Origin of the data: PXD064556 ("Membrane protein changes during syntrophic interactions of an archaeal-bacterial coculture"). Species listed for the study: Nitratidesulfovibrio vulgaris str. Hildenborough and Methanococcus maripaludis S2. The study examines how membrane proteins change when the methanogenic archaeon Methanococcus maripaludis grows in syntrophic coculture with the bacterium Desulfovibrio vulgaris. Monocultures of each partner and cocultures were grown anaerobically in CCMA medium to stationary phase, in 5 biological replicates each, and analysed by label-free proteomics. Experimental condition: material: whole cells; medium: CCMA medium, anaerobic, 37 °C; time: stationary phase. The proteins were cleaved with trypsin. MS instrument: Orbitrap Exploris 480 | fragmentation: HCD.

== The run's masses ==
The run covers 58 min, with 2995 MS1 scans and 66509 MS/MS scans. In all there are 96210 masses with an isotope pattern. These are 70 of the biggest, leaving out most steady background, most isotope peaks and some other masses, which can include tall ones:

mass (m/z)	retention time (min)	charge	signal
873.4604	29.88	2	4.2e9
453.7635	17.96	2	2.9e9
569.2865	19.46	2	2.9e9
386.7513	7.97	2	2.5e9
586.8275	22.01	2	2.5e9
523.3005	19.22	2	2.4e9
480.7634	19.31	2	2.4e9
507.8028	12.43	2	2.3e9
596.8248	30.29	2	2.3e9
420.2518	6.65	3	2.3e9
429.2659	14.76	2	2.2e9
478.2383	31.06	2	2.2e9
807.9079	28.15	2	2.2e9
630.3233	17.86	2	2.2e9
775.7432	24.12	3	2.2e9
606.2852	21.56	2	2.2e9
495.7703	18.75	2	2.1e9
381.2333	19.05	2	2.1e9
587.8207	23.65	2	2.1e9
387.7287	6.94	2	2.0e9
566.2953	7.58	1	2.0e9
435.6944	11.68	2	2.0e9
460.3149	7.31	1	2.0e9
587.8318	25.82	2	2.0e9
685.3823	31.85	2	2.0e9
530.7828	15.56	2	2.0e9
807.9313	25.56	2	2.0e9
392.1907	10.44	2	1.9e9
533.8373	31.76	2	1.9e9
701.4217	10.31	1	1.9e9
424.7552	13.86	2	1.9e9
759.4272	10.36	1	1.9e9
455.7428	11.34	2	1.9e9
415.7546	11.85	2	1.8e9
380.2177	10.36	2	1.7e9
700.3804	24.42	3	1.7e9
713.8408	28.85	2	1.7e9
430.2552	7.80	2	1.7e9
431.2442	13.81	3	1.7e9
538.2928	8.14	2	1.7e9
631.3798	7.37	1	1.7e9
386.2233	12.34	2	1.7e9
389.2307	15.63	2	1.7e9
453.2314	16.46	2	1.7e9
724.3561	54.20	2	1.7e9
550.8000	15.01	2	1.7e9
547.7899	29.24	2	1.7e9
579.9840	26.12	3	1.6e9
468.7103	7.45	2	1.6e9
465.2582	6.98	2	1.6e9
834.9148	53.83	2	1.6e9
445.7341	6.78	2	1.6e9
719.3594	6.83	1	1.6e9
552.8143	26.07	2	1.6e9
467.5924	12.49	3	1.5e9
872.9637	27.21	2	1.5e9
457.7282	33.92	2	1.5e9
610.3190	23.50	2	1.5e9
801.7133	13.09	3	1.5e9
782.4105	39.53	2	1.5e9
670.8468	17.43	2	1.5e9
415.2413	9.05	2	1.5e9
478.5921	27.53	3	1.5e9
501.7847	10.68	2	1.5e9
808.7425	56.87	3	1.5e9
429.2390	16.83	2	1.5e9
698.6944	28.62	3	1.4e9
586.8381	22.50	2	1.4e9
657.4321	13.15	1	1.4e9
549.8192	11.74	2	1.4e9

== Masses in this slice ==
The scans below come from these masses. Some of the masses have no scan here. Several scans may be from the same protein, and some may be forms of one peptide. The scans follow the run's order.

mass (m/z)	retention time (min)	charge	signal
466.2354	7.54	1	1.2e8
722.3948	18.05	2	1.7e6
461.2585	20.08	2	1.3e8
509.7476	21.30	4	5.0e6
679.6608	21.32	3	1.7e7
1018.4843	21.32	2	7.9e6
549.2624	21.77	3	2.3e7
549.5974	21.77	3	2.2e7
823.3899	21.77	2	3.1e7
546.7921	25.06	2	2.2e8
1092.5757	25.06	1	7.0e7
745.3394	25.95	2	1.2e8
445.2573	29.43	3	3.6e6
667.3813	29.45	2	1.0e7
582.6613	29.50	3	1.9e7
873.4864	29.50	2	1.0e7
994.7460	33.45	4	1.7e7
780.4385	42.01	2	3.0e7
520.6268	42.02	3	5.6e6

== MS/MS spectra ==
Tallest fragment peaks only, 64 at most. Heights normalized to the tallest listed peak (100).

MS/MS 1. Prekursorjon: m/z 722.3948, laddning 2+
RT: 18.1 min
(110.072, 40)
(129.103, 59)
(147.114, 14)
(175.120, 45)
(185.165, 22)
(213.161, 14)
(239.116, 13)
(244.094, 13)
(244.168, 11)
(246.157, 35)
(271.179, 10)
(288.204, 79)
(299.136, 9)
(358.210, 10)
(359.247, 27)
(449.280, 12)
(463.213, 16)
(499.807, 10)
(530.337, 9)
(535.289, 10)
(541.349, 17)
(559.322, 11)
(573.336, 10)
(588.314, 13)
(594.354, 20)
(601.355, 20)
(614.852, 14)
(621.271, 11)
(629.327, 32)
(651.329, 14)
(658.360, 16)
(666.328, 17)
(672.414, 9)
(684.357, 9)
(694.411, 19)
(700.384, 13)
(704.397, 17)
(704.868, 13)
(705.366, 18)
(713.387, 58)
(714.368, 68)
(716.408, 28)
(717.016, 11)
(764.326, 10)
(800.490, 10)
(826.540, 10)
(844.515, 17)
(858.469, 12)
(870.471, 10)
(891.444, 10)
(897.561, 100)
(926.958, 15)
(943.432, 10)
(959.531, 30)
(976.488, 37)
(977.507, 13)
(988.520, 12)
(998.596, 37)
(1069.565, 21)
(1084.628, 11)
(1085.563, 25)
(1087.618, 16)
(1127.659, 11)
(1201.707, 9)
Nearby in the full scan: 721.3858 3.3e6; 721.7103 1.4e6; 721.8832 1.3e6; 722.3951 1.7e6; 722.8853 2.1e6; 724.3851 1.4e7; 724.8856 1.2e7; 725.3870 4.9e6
Putative IDs:
* AGSTETPKVVDALR: 99%
Ion assignments:
mz,ion
897.561,y8
288.204,y2
713.387,precursor-H2O++
175.120,y1
998.596,y9
359.247,y3
1085.563,b11
658.360,y12++
614.852,y11++
449.280,y8++
1127.659,y10
800.490,y7
573.336,y5
499.807,y9++
271.179,y2-NH3
672.414,y6
299.136,b4-H2O

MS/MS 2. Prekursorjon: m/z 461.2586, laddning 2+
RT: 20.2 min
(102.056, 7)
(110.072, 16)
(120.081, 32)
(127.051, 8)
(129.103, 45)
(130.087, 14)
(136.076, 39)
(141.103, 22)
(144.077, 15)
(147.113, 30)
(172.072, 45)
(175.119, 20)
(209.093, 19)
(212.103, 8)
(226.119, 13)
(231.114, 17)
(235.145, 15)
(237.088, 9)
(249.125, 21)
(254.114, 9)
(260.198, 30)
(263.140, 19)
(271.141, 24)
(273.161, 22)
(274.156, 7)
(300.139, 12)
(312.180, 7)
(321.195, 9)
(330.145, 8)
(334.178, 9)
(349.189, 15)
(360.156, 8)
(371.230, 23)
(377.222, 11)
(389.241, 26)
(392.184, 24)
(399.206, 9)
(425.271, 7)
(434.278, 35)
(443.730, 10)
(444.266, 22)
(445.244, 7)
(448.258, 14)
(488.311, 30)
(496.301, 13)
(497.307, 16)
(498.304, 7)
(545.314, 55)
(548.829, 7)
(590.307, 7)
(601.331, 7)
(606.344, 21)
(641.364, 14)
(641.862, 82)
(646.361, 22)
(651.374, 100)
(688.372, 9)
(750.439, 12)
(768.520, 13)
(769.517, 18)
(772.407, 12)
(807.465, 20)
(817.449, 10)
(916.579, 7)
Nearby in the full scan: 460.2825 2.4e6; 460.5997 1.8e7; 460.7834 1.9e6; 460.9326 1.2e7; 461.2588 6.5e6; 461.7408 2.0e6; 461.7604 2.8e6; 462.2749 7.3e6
Putative IDs:
* NGVYVELK: 99%
Ion assignments:
mz,ion
651.374,y5
129.103,y1-H2O
172.072,b2
136.076,Imm-Y
147.113,y1
488.311,y4
260.198,y2
389.241,y3
392.184,int. YVE
271.141,b3
371.230,y3-H2O
807.465,y7
144.077,a2
130.087,y1-NH3
750.439,y6
254.114,b3-NH3
102.056,Imm-E
Further peaks fit a co-eluting peptide: EFTPAMVK (2+), giving y3 377.222, y4 448.258, y5 545.314, y6 646.361

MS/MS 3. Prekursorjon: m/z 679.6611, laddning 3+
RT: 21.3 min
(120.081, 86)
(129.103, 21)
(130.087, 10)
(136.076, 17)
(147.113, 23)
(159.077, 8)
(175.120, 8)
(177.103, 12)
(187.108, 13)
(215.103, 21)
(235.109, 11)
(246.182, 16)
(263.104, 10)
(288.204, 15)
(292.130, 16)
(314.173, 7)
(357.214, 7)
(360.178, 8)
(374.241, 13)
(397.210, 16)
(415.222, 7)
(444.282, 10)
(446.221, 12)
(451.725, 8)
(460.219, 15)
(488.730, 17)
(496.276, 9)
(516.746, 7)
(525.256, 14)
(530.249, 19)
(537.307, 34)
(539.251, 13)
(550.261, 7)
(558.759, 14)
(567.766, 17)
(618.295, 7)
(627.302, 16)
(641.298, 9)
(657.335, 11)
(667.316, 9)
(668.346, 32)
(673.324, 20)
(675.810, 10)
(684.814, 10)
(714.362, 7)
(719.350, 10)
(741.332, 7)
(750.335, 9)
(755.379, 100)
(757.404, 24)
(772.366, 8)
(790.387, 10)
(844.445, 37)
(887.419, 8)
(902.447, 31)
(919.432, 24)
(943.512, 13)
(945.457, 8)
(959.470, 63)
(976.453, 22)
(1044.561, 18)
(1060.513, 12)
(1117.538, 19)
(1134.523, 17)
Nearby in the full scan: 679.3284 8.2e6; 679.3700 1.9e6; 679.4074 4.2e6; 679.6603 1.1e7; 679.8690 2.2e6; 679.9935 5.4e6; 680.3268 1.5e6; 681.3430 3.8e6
Putative IDs:
* FDKRGDAEGTGFSMYQVK isolated at M+1: 99%
Ion assignments:
mz,ion
755.379,y6
120.081,Imm-F
959.470,y8
537.307,y4
668.346,y5
902.447,y7
919.432,b8
147.113,y1
976.453,b9
129.103,y1-H2O
673.324,precursor-H2O+++
1117.538,y10
530.249,b10-H2O++
488.730,b9++
1134.523,b11
567.766,b11++
136.076,Imm-Y
246.182,y2
292.130,int. YQ
460.219,b8++
558.759,b11-H2O++
539.251,b10++
374.241,y3
1060.513,y9
235.109,a2
719.350,b6
790.387,b7
130.087,y1-NH3
263.104,b2
675.810,b13-H2O++
684.814,b13++
641.298,b12++
750.335,b14++
451.725,y7++
159.077,int. GT
360.178,b6++
357.214,y3-NH3
741.332,b14-H2O++

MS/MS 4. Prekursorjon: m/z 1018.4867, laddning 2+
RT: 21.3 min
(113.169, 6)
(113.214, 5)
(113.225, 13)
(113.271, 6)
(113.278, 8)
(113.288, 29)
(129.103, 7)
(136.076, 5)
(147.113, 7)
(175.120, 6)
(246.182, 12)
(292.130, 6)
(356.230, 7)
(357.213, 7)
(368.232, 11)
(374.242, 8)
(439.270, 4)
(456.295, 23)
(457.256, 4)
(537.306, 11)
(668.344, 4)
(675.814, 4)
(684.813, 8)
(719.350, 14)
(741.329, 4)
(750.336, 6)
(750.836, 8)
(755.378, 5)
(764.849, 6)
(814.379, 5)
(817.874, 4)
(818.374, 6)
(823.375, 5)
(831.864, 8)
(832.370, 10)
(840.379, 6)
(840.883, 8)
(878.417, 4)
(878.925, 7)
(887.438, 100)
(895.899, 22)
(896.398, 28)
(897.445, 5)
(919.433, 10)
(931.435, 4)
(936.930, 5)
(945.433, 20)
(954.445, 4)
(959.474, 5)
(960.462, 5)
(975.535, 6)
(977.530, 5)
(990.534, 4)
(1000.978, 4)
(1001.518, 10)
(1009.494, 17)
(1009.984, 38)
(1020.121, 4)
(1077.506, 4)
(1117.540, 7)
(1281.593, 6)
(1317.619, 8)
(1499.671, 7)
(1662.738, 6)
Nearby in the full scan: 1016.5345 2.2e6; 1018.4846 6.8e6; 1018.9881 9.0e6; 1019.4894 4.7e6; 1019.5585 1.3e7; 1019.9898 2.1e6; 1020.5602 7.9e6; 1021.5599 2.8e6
Putative IDs:
* FDKRGDAEGTGFSMYQVK: 99%
Ion assignments:
mz,ion
887.438,y16++
896.398,b16++ 13C
895.899,b16++
945.433,b17++
719.350,b6
246.182,y2
537.306,y4
919.433,b8
832.370,b15++ 13C
831.864,b15++
374.242,y3
1317.619,y12
750.836,b14++ 13C
684.813,b13++
357.213,y3-NH3
878.925,y16-NH3++
147.113,y1
1117.540,y10
356.230,y3-H2O
1499.671,b14
129.103,y1-H2O
292.130,int. YQ
1281.593,b12
1662.738,b15
750.336,b14++
814.379,y15-H2O++
959.474,y8
136.076,Imm-Y
755.378,y6
457.256,int. DKRG
1077.506,b10
668.344,y5
741.329,b14-H2O++
675.814,b13-H2O++

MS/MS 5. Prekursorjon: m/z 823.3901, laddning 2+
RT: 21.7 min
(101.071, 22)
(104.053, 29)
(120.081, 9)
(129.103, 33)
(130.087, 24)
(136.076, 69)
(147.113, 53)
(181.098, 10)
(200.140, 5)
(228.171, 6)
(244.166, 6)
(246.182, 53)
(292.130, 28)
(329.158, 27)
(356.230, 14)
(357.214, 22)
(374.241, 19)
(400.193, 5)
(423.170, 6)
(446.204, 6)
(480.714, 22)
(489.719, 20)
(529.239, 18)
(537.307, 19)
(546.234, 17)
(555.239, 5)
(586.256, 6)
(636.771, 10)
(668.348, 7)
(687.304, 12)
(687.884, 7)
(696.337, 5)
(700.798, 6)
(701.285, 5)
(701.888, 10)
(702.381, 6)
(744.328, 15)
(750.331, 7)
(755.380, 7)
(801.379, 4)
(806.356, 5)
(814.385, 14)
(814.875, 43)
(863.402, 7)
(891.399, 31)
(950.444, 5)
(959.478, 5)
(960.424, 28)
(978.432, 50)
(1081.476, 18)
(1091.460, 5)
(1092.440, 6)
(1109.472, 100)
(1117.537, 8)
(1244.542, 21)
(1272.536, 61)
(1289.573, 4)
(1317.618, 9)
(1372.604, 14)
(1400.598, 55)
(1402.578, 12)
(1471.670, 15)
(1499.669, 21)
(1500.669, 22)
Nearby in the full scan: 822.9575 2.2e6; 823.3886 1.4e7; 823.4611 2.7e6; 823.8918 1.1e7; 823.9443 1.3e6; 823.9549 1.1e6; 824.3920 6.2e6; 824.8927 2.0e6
Relative to scan 4, this peptide measures about 390.19 Da lighter. Shared peaks include that scan's y2, y3, y4, y5, y6, y8, y10 and y12. Moved by the same mass, divided by the ion's charge: scan 4's b6 to 329.158 (b3 here), b8 to 529.239 (b5 here), b10 to 687.304 (b7 here), b12 to 891.399 (b9 here), b13++ to 489.719 (b10++ here).
Putative IDs:
* RGDAEGTGFSMYQVK: 99%
Ion assignments:
mz,ion
1109.472,b11
136.076,Imm-Y
1272.536,b12
1400.598,b13
246.182,y2
147.113,y1
978.432,b10
814.875,precursor-NH3++
129.103,y1-H2O
891.399,b9
104.053,Imm-M
292.130,int. YQ
960.424,b10-H2O
329.158,b3
130.087,y1-NH3
101.071,Imm-Q
480.714,b10-H2O++
1500.669,b14 13C
357.214,y3-NH3
1244.542,a12
1499.669,b14
489.719,b10++
374.241,y3
537.307,y4
529.239,b5
1081.476,a11
546.234,b11-H2O++
744.328,b8
1471.670,y14-H2O
1372.604,a13
356.230,y3-H2O
814.385,precursor-H2O++
687.304,b7
636.771,b12++
1317.618,y12
120.081,Imm-F
1117.537,y10
755.380,y6
750.331,b14++
863.402,a9
668.348,y5
446.204,b9++
423.170,int. MYQ
700.798,b13++
228.171,y2-H2O
586.256,b6
1092.440,b11-NH3
1091.460,b11-H2O
555.239,b11++
959.478,y8
400.193,b4

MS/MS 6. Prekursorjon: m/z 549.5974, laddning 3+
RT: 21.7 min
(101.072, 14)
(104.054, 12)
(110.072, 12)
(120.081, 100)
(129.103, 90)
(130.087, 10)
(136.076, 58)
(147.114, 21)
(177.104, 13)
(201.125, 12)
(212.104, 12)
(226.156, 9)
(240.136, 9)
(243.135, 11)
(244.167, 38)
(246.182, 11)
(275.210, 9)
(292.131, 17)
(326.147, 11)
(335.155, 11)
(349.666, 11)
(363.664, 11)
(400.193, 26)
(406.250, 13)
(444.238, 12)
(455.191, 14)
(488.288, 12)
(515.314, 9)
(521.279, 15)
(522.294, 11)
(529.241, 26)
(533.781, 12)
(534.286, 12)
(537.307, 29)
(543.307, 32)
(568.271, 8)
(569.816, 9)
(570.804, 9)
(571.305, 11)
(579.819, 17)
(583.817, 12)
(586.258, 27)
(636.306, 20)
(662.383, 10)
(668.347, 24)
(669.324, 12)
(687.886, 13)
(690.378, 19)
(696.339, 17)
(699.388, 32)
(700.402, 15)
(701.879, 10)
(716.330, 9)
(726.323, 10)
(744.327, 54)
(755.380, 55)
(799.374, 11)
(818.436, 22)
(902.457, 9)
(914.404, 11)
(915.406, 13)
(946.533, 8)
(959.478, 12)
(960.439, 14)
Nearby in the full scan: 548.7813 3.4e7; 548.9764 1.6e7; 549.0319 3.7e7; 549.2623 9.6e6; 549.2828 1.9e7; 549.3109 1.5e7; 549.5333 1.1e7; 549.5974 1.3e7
Putative IDs:
* RGDAEGTGFSMYQVK isolated at M+1: 99%
Ion assignments:
mz,ion
120.081,Imm-F
129.103,y1-H2O
136.076,Imm-Y
755.380,y6
744.327,b8
537.307,y4
586.258,b6
400.193,b4
529.241,b5
668.347,y5
147.114,y1
292.131,int. YQ
101.072,Imm-Q
104.054,Imm-M
959.478,y8
246.182,y2
335.155,b7-H2O++
363.664,b8-H2O++
726.323,b8-H2O
130.087,y1-NH3
902.457,y7

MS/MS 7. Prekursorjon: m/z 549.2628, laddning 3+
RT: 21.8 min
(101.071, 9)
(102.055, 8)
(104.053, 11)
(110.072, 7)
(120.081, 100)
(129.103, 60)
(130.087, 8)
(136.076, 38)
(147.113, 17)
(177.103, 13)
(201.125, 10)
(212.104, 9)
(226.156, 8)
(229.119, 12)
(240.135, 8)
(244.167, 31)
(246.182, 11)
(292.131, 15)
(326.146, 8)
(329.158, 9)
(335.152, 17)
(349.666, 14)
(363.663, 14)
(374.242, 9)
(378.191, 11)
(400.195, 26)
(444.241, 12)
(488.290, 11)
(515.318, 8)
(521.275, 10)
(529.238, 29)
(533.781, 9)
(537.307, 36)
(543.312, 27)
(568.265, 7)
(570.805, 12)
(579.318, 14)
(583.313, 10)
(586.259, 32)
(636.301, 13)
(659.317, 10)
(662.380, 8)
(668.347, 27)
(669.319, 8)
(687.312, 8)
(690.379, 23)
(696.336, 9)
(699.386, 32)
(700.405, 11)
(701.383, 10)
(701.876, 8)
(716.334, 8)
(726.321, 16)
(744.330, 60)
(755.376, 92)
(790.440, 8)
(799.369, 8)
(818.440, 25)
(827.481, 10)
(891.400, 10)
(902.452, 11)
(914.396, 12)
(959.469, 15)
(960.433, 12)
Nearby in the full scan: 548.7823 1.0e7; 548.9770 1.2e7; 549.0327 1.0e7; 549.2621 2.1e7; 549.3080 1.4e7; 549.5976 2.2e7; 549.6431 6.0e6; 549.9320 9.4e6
Same neutral mass as scan 5, in a different charge state and at about the same time. The peaks in common include scan 5's b9, y1, y2, y3, y4, y5, y6 and y8.
Putative IDs:
* RGDAEGTGFSMYQVK: 99%
Ion assignments:
mz,ion
120.081,Imm-F
755.376,y6
744.330,b8
129.103,y1-H2O
136.076,Imm-Y
537.307,y4
586.259,b6
529.238,b5
668.347,y5
400.195,b4
147.113,y1
335.152,b7-H2O++
726.321,b8-H2O
959.469,y8
292.131,int. YQ
363.663,b8-H2O++
104.053,Imm-M
902.452,y7
246.182,y2
378.191,y6++
891.400,b9
659.317,y12++
101.071,Imm-Q
374.242,y3
329.158,b3
102.055,Imm-E
687.312,b7
716.334,a8
130.087,y1-NH3
Further peaks fit a co-eluting peptide: RVGMVFQKPNPFPK (3+), giving y2 244.167, b4 444.241, y4 488.290, b5 543.312, b6 690.379, y6 699.386, b7 818.440, y7 827.481

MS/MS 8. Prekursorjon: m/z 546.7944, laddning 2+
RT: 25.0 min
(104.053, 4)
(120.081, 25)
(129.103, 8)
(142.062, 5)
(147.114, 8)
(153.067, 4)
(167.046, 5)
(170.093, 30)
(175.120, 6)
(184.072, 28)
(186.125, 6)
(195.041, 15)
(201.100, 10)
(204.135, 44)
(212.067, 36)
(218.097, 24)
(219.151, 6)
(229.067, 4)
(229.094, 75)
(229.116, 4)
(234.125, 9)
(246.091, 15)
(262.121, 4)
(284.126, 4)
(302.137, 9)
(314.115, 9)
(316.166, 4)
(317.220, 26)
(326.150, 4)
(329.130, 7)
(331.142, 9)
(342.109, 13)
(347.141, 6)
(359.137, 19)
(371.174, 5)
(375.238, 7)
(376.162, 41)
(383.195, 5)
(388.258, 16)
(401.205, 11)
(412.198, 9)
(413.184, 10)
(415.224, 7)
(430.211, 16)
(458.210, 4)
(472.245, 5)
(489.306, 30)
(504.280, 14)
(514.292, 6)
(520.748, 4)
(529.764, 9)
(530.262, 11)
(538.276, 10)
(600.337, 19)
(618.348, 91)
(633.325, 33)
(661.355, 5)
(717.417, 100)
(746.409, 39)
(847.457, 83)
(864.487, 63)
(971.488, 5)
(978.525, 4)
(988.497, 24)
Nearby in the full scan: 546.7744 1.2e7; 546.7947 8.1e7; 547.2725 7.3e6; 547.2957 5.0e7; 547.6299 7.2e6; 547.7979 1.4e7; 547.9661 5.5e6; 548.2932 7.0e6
Putative IDs:
* NNFVETAIGK: 99%
Ion assignments:
mz,ion
717.417,y7
618.348,y6
847.457,y8-NH3
229.094,b2
864.487,y8
204.135,y2
376.162,b3
212.067,b2-NH3
489.306,y5
317.220,y3
120.081,Imm-F
600.337,y6-H2O
359.137,b3-NH3
388.258,y4
401.205,int. VETA
538.276,precursor-NH3++
201.100,a2
302.137,int. ETA
234.125,int. NF-CO
129.103,y1-H2O
147.114,y1
415.224,int. ETAI
186.125,y2-H2O
458.210,b4-NH3
284.126,int. ETA-H2O
262.121,int. NF
978.525,y9
Further peaks fit a co-eluting peptide: NMTLEELSR (2+), giving y1 175.120, b2 246.091, b3 347.141, y3 375.238, y4 504.280, y5 633.325, y6 746.409

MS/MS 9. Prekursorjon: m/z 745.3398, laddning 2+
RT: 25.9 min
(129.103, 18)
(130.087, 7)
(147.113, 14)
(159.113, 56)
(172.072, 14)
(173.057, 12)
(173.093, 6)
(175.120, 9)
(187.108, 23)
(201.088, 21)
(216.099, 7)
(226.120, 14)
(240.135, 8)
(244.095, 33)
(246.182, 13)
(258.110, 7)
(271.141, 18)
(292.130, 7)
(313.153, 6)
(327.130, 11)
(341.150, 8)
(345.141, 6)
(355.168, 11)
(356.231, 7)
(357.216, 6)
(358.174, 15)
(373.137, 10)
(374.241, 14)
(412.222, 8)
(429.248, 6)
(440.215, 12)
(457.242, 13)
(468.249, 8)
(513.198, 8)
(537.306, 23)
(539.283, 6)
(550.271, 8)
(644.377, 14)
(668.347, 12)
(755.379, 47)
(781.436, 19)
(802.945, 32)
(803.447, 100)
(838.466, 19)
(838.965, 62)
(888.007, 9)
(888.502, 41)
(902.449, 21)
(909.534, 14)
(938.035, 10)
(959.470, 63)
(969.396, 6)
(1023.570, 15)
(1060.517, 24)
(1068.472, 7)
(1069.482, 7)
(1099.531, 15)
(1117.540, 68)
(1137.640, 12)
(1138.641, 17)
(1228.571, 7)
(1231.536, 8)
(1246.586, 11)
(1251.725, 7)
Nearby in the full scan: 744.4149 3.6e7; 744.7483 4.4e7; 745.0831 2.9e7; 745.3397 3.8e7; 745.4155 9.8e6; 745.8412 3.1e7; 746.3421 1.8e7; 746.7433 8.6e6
Relative to scan 5, the neutral mass is about 156.10 Da lighter. Recurring here: scan 5's y1, y2, y3, y4, y5, y6, y8 and y10. Moved by the same mass: scan 5's b3 to 173.057 (b2 here), b4 to 244.095 (b3 here), b5 to 373.137 (b4 here).
Putative IDs:
* GDAEGTGFSMYQVK: 99%
Ion assignments:
mz,ion
1117.540,y10
959.470,y8
755.379,y6
244.095,b3
1060.517,y9
537.306,y4
902.449,y7
129.103,y1-H2O
1099.531,y10-H2O
147.113,y1
374.241,y3
246.182,y2
668.347,y5
173.057,b2
1246.586,y11
373.137,b4
550.271,y10-H2O++
513.198,b6-H2O
356.231,y3-H2O
258.110,int. AEG
292.130,int. GFS
130.087,y1-NH3
1228.571,y11-H2O
216.099,a3
357.216,y3-NH3
345.141,a4
Further peaks fit a co-eluting peptide: SVGNVVAPQEIIDKHGAEVLR (3+), giving y1 175.120, b2 187.108, b4 358.174, b5 457.242, y6 644.377, y7 781.436, y8 909.534, y10 1137.640

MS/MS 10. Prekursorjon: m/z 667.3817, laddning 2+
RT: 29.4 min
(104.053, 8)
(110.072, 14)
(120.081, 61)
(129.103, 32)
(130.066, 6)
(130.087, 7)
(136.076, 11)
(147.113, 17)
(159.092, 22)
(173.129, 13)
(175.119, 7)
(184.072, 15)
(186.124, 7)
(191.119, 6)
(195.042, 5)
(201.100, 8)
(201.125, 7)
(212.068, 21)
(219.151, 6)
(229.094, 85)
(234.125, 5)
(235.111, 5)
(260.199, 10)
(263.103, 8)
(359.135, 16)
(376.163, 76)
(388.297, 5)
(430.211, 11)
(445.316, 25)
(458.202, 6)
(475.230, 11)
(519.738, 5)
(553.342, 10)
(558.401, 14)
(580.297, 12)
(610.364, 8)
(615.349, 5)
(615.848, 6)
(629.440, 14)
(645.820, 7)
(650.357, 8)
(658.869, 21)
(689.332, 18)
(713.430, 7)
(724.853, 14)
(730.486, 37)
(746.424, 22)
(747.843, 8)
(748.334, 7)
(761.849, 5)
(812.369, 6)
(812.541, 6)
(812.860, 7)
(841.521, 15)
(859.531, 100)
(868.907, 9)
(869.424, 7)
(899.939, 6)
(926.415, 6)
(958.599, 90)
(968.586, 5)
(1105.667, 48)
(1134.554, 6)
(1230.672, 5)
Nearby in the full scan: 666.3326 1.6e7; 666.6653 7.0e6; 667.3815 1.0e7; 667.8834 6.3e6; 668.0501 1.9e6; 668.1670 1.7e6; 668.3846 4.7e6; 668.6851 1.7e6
Compared with scan 8, this peptide measures about 241.17 Da heavier. The peaks in common include that scan's b2, b3 and y1. Shifted by that mass: scan 8's y2 to 445.316 (y4 here), y3 to 558.401 (y5 here), y4 to 629.440 (y6 here), y5 to 730.486 (y7 here), y6 to 859.531 (y8 here).
Putative IDs:
* NNFVETAIGKIK: 99%
Ion assignments:
mz,ion
859.531,y8
958.599,y9
229.094,b2
376.163,b3
120.081,Imm-F
1105.667,y10
730.486,y7
129.103,y1-H2O
445.316,y4
212.068,b2-NH3
658.869,precursor-NH3++
147.113,y1
359.135,b3-NH3
841.521,y8-H2O
629.440,y6
558.401,y5
475.230,b4
260.199,y2
553.342,y10++
610.364,y11++
201.100,a2
130.087,y1-NH3
186.124,int. GK
458.202,b4-NH3
388.297,y3

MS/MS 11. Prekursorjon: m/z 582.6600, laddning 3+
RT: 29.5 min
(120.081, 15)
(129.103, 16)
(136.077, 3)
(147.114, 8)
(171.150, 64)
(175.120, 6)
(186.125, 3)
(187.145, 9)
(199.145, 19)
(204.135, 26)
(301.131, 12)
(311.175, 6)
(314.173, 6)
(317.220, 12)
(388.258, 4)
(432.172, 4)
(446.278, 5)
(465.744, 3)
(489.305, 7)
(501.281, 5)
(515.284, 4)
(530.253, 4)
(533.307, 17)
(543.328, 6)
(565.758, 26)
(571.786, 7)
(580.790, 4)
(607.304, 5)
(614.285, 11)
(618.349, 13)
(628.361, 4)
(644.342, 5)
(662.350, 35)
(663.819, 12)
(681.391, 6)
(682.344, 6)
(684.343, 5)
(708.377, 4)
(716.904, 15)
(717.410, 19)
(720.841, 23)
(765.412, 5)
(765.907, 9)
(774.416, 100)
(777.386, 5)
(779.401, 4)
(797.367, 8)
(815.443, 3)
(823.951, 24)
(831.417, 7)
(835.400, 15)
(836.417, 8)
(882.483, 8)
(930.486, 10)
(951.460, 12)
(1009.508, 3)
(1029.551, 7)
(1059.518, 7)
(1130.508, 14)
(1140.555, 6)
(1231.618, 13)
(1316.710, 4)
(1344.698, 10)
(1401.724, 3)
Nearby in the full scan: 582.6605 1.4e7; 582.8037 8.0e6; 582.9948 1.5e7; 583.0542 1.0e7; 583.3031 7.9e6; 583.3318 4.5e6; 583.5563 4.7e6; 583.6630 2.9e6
Compared with scan 8, the neutral mass is about 653.38 Da heavier. Shared peaks include that scan's y1, y2, y3, y4, y5, y6 and y7. Shifted by that mass: that scan's b2 to 882.483 (b8 here), b3 to 1029.551 (b9 here).
Putative IDs:
* VVDALRNNFVETAIGK: 99%
Ion assignments:
mz,ion
774.416,y14++
171.150,a2
204.135,y2
823.951,y15++
199.145,b2
717.410,y7
129.103,y1-H2O
716.904,y13++
120.081,Imm-F
618.349,y6
317.220,y3
765.907,y14-NH3++
147.114,y1
882.483,b8
489.305,y5
1029.551,b9
314.173,b3
765.412,y14-H2O++
515.284,b9++
388.258,y4
815.443,y15-NH3++
186.125,y2-H2O
Further peaks fit a co-eluting peptide: YHMGIDRDAAPVNLIESSAIR (4+), giving y1 175.120, b2 301.131, b3 432.172, y4 446.278, y5 533.307, y6 662.350, b10 1130.508

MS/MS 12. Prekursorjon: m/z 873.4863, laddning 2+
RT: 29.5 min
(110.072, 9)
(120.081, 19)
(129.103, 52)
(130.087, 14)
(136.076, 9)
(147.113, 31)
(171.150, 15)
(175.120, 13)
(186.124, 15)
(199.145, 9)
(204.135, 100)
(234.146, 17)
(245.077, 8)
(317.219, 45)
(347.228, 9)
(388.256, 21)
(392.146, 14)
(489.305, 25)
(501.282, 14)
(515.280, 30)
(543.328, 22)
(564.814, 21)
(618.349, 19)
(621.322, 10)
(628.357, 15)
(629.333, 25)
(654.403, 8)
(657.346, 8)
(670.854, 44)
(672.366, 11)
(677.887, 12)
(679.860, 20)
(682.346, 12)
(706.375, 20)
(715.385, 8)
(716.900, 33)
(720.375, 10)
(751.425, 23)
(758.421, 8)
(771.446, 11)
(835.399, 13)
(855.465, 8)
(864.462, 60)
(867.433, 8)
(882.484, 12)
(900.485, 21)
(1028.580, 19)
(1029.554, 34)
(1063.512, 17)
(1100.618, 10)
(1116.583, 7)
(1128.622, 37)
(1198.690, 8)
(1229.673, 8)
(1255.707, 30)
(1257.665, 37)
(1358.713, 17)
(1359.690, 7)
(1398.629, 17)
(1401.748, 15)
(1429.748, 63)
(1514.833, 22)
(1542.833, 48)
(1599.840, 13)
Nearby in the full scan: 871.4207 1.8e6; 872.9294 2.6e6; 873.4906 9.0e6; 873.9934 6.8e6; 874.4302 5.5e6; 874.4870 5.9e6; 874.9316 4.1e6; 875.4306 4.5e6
Same neutral mass as scan 11, in a different charge state and at about the same time. Shared peaks include that scan's b9++, y1, y2, y3, y4, y5, y6 and y13++.
Putative IDs:
* VVDALRNNFVETAIGK: 99%
Ion assignments:
mz,ion
204.135,y2
1429.748,b13
129.103,y1-H2O
1542.833,b14
317.219,y3
670.854,b12-H2O++
1257.665,b11
1128.622,b10
1029.554,b9
716.900,y13++
147.113,y1
515.280,b9++
489.305,y5
629.333,b11++
1514.833,a14
388.256,y4
564.814,b10++
706.375,b13-H2O++
679.860,b12++
618.349,y6
120.081,Imm-F
1358.713,b12
186.124,y2-H2O
1401.748,a13
171.150,a2
130.087,y1-NH3
882.484,b8
199.145,b2
715.385,b13++
1229.673,a11
Further peaks fit a co-eluting peptide: EDFVGGLKEVEPSALR (2+), giving y1 175.120, b2 245.077, b3 392.146, y5 543.328, y6 672.366, y8 900.485, y9 1028.580, y11 1198.690, y12 1255.707

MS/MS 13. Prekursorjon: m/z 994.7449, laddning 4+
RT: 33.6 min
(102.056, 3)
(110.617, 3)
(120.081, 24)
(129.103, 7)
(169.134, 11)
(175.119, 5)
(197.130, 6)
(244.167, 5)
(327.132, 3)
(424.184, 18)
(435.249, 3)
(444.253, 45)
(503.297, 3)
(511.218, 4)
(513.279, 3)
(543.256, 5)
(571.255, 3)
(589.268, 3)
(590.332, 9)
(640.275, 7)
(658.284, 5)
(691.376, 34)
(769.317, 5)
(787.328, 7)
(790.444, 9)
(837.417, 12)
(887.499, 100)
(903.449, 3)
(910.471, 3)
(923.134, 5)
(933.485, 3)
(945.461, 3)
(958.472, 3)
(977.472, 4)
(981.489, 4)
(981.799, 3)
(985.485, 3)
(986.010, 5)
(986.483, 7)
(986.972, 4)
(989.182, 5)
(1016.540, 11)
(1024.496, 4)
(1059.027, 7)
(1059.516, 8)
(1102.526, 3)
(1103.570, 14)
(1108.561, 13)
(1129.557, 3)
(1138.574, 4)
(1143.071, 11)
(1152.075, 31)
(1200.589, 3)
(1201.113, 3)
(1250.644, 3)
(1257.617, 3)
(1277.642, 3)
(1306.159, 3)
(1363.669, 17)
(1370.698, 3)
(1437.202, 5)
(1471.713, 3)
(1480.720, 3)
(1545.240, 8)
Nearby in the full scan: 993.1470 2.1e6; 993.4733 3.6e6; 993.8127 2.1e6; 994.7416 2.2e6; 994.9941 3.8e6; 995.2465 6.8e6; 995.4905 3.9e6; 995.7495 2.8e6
Putative IDs: none found

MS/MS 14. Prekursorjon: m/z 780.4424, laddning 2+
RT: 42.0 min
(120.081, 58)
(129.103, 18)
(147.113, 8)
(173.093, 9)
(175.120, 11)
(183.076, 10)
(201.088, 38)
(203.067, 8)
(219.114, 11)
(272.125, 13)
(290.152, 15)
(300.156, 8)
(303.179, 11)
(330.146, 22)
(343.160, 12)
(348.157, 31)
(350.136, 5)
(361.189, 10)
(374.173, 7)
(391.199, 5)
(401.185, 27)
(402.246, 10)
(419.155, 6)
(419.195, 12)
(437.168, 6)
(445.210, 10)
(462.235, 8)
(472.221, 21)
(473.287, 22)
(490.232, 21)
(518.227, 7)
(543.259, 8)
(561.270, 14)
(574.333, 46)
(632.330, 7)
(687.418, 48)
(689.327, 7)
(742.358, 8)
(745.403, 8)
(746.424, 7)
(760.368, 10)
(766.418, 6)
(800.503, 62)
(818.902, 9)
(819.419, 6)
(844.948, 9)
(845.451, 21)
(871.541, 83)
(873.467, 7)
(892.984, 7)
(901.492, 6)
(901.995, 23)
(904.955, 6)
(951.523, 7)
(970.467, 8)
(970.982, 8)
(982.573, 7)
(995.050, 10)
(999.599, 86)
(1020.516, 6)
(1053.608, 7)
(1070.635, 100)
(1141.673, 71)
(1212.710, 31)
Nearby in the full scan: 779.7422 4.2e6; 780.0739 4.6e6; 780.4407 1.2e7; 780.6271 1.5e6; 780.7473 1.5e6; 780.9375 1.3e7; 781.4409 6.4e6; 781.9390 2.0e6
Putative IDs:
* EAFAAAQALLTAVQR: 90%
Ion assignments:
mz,ion
1070.635,y10
999.599,y9
871.541,y8
1141.673,y11
800.503,y7
120.081,Imm-F
687.418,y6
574.333,y5
201.088,b2
1212.710,y12
348.157,b3
401.185,b4-H2O
473.287,y4
330.146,b3-H2O
490.232,b5
472.221,b5-H2O
290.152,int. AFA
561.270,b6
419.195,b4
303.179,y2
219.114,int. AF
175.120,y1
760.368,b8
183.076,b2-H2O
402.246,y3
361.189,int. AFAA
173.093,a2
543.259,b6-H2O
462.235,a5
742.358,b8-H2O
982.573,y9-NH3
1053.608,y10-NH3
689.327,b7
391.199,a4

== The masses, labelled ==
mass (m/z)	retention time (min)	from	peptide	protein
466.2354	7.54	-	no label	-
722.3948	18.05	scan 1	AGSTETPKVVDALR	High-affinity branched chain amino acid ABC transporter, periplasmic branched chain amino acid-binding protein (Q72EN0)
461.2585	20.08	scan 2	NGVYVELK	High-affinity branched chain amino acid ABC transporter, periplasmic branched chain amino acid-binding protein (Q72EN0)
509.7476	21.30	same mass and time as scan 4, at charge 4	FDKRGDAEGTGFSMYQVK	High-affinity branched chain amino acid ABC transporter, periplasmic branched chain amino acid-binding protein (Q72EN0)
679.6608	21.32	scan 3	FDKRGDAEGTGFSMYQVK isolated at M+1	High-affinity branched chain amino acid ABC transporter, periplasmic branched chain amino acid-binding protein (Q72EN0)
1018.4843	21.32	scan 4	FDKRGDAEGTGFSMYQVK	High-affinity branched chain amino acid ABC transporter, periplasmic branched chain amino acid-binding protein (Q72EN0)
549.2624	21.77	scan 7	RGDAEGTGFSMYQVK	High-affinity branched chain amino acid ABC transporter, periplasmic branched chain amino acid-binding protein (Q72EN0)
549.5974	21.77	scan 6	RGDAEGTGFSMYQVK isolated at M+1	High-affinity branched chain amino acid ABC transporter, periplasmic branched chain amino acid-binding protein (Q72EN0)
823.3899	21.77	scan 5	RGDAEGTGFSMYQVK	High-affinity branched chain amino acid ABC transporter, periplasmic branched chain amino acid-binding protein (Q72EN0)
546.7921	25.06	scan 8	NNFVETAIGK	High-affinity branched chain amino acid ABC transporter, periplasmic branched chain amino acid-binding protein (Q72EN0)
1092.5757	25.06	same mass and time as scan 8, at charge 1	NNFVETAIGK	High-affinity branched chain amino acid ABC transporter, periplasmic branched chain amino acid-binding protein (Q72EN0)
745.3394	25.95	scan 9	GDAEGTGFSMYQVK	High-affinity branched chain amino acid ABC transporter, periplasmic branched chain amino acid-binding protein (Q72EN0)
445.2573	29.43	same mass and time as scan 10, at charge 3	NNFVETAIGKIK	High-affinity branched chain amino acid ABC transporter, periplasmic branched chain amino acid-binding protein (Q72EN0)
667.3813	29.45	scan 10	NNFVETAIGKIK	High-affinity branched chain amino acid ABC transporter, periplasmic branched chain amino acid-binding protein (Q72EN0)
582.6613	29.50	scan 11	VVDALRNNFVETAIGK	High-affinity branched chain amino acid ABC transporter, periplasmic branched chain amino acid-binding protein (Q72EN0)
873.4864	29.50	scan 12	VVDALRNNFVETAIGK	High-affinity branched chain amino acid ABC transporter, periplasmic branched chain amino acid-binding protein (Q72EN0)
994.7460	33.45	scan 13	no label	-
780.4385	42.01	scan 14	EAFAAAQALLTAVQR	High-affinity branched chain amino acid ABC transporter, periplasmic branched chain amino acid-binding protein (Q72EN0)
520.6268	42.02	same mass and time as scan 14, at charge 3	EAFAAAQALLTAVQR	High-affinity branched chain amino acid ABC transporter, periplasmic branched chain amino acid-binding protein (Q72EN0)

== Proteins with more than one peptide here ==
- Scans 1, 2, 3, 4, 5, 6, 7, 8, 9, 10, 11, 12 and 14: 9 peptides of High-affinity branched chain amino acid ABC transporter, periplasmic branched chain amino acid-binding protein (DVU_0547, Q72EN0, Nitratidesulfovibrio vulgaris). These scans cover residues 306-372 of its 372 residues.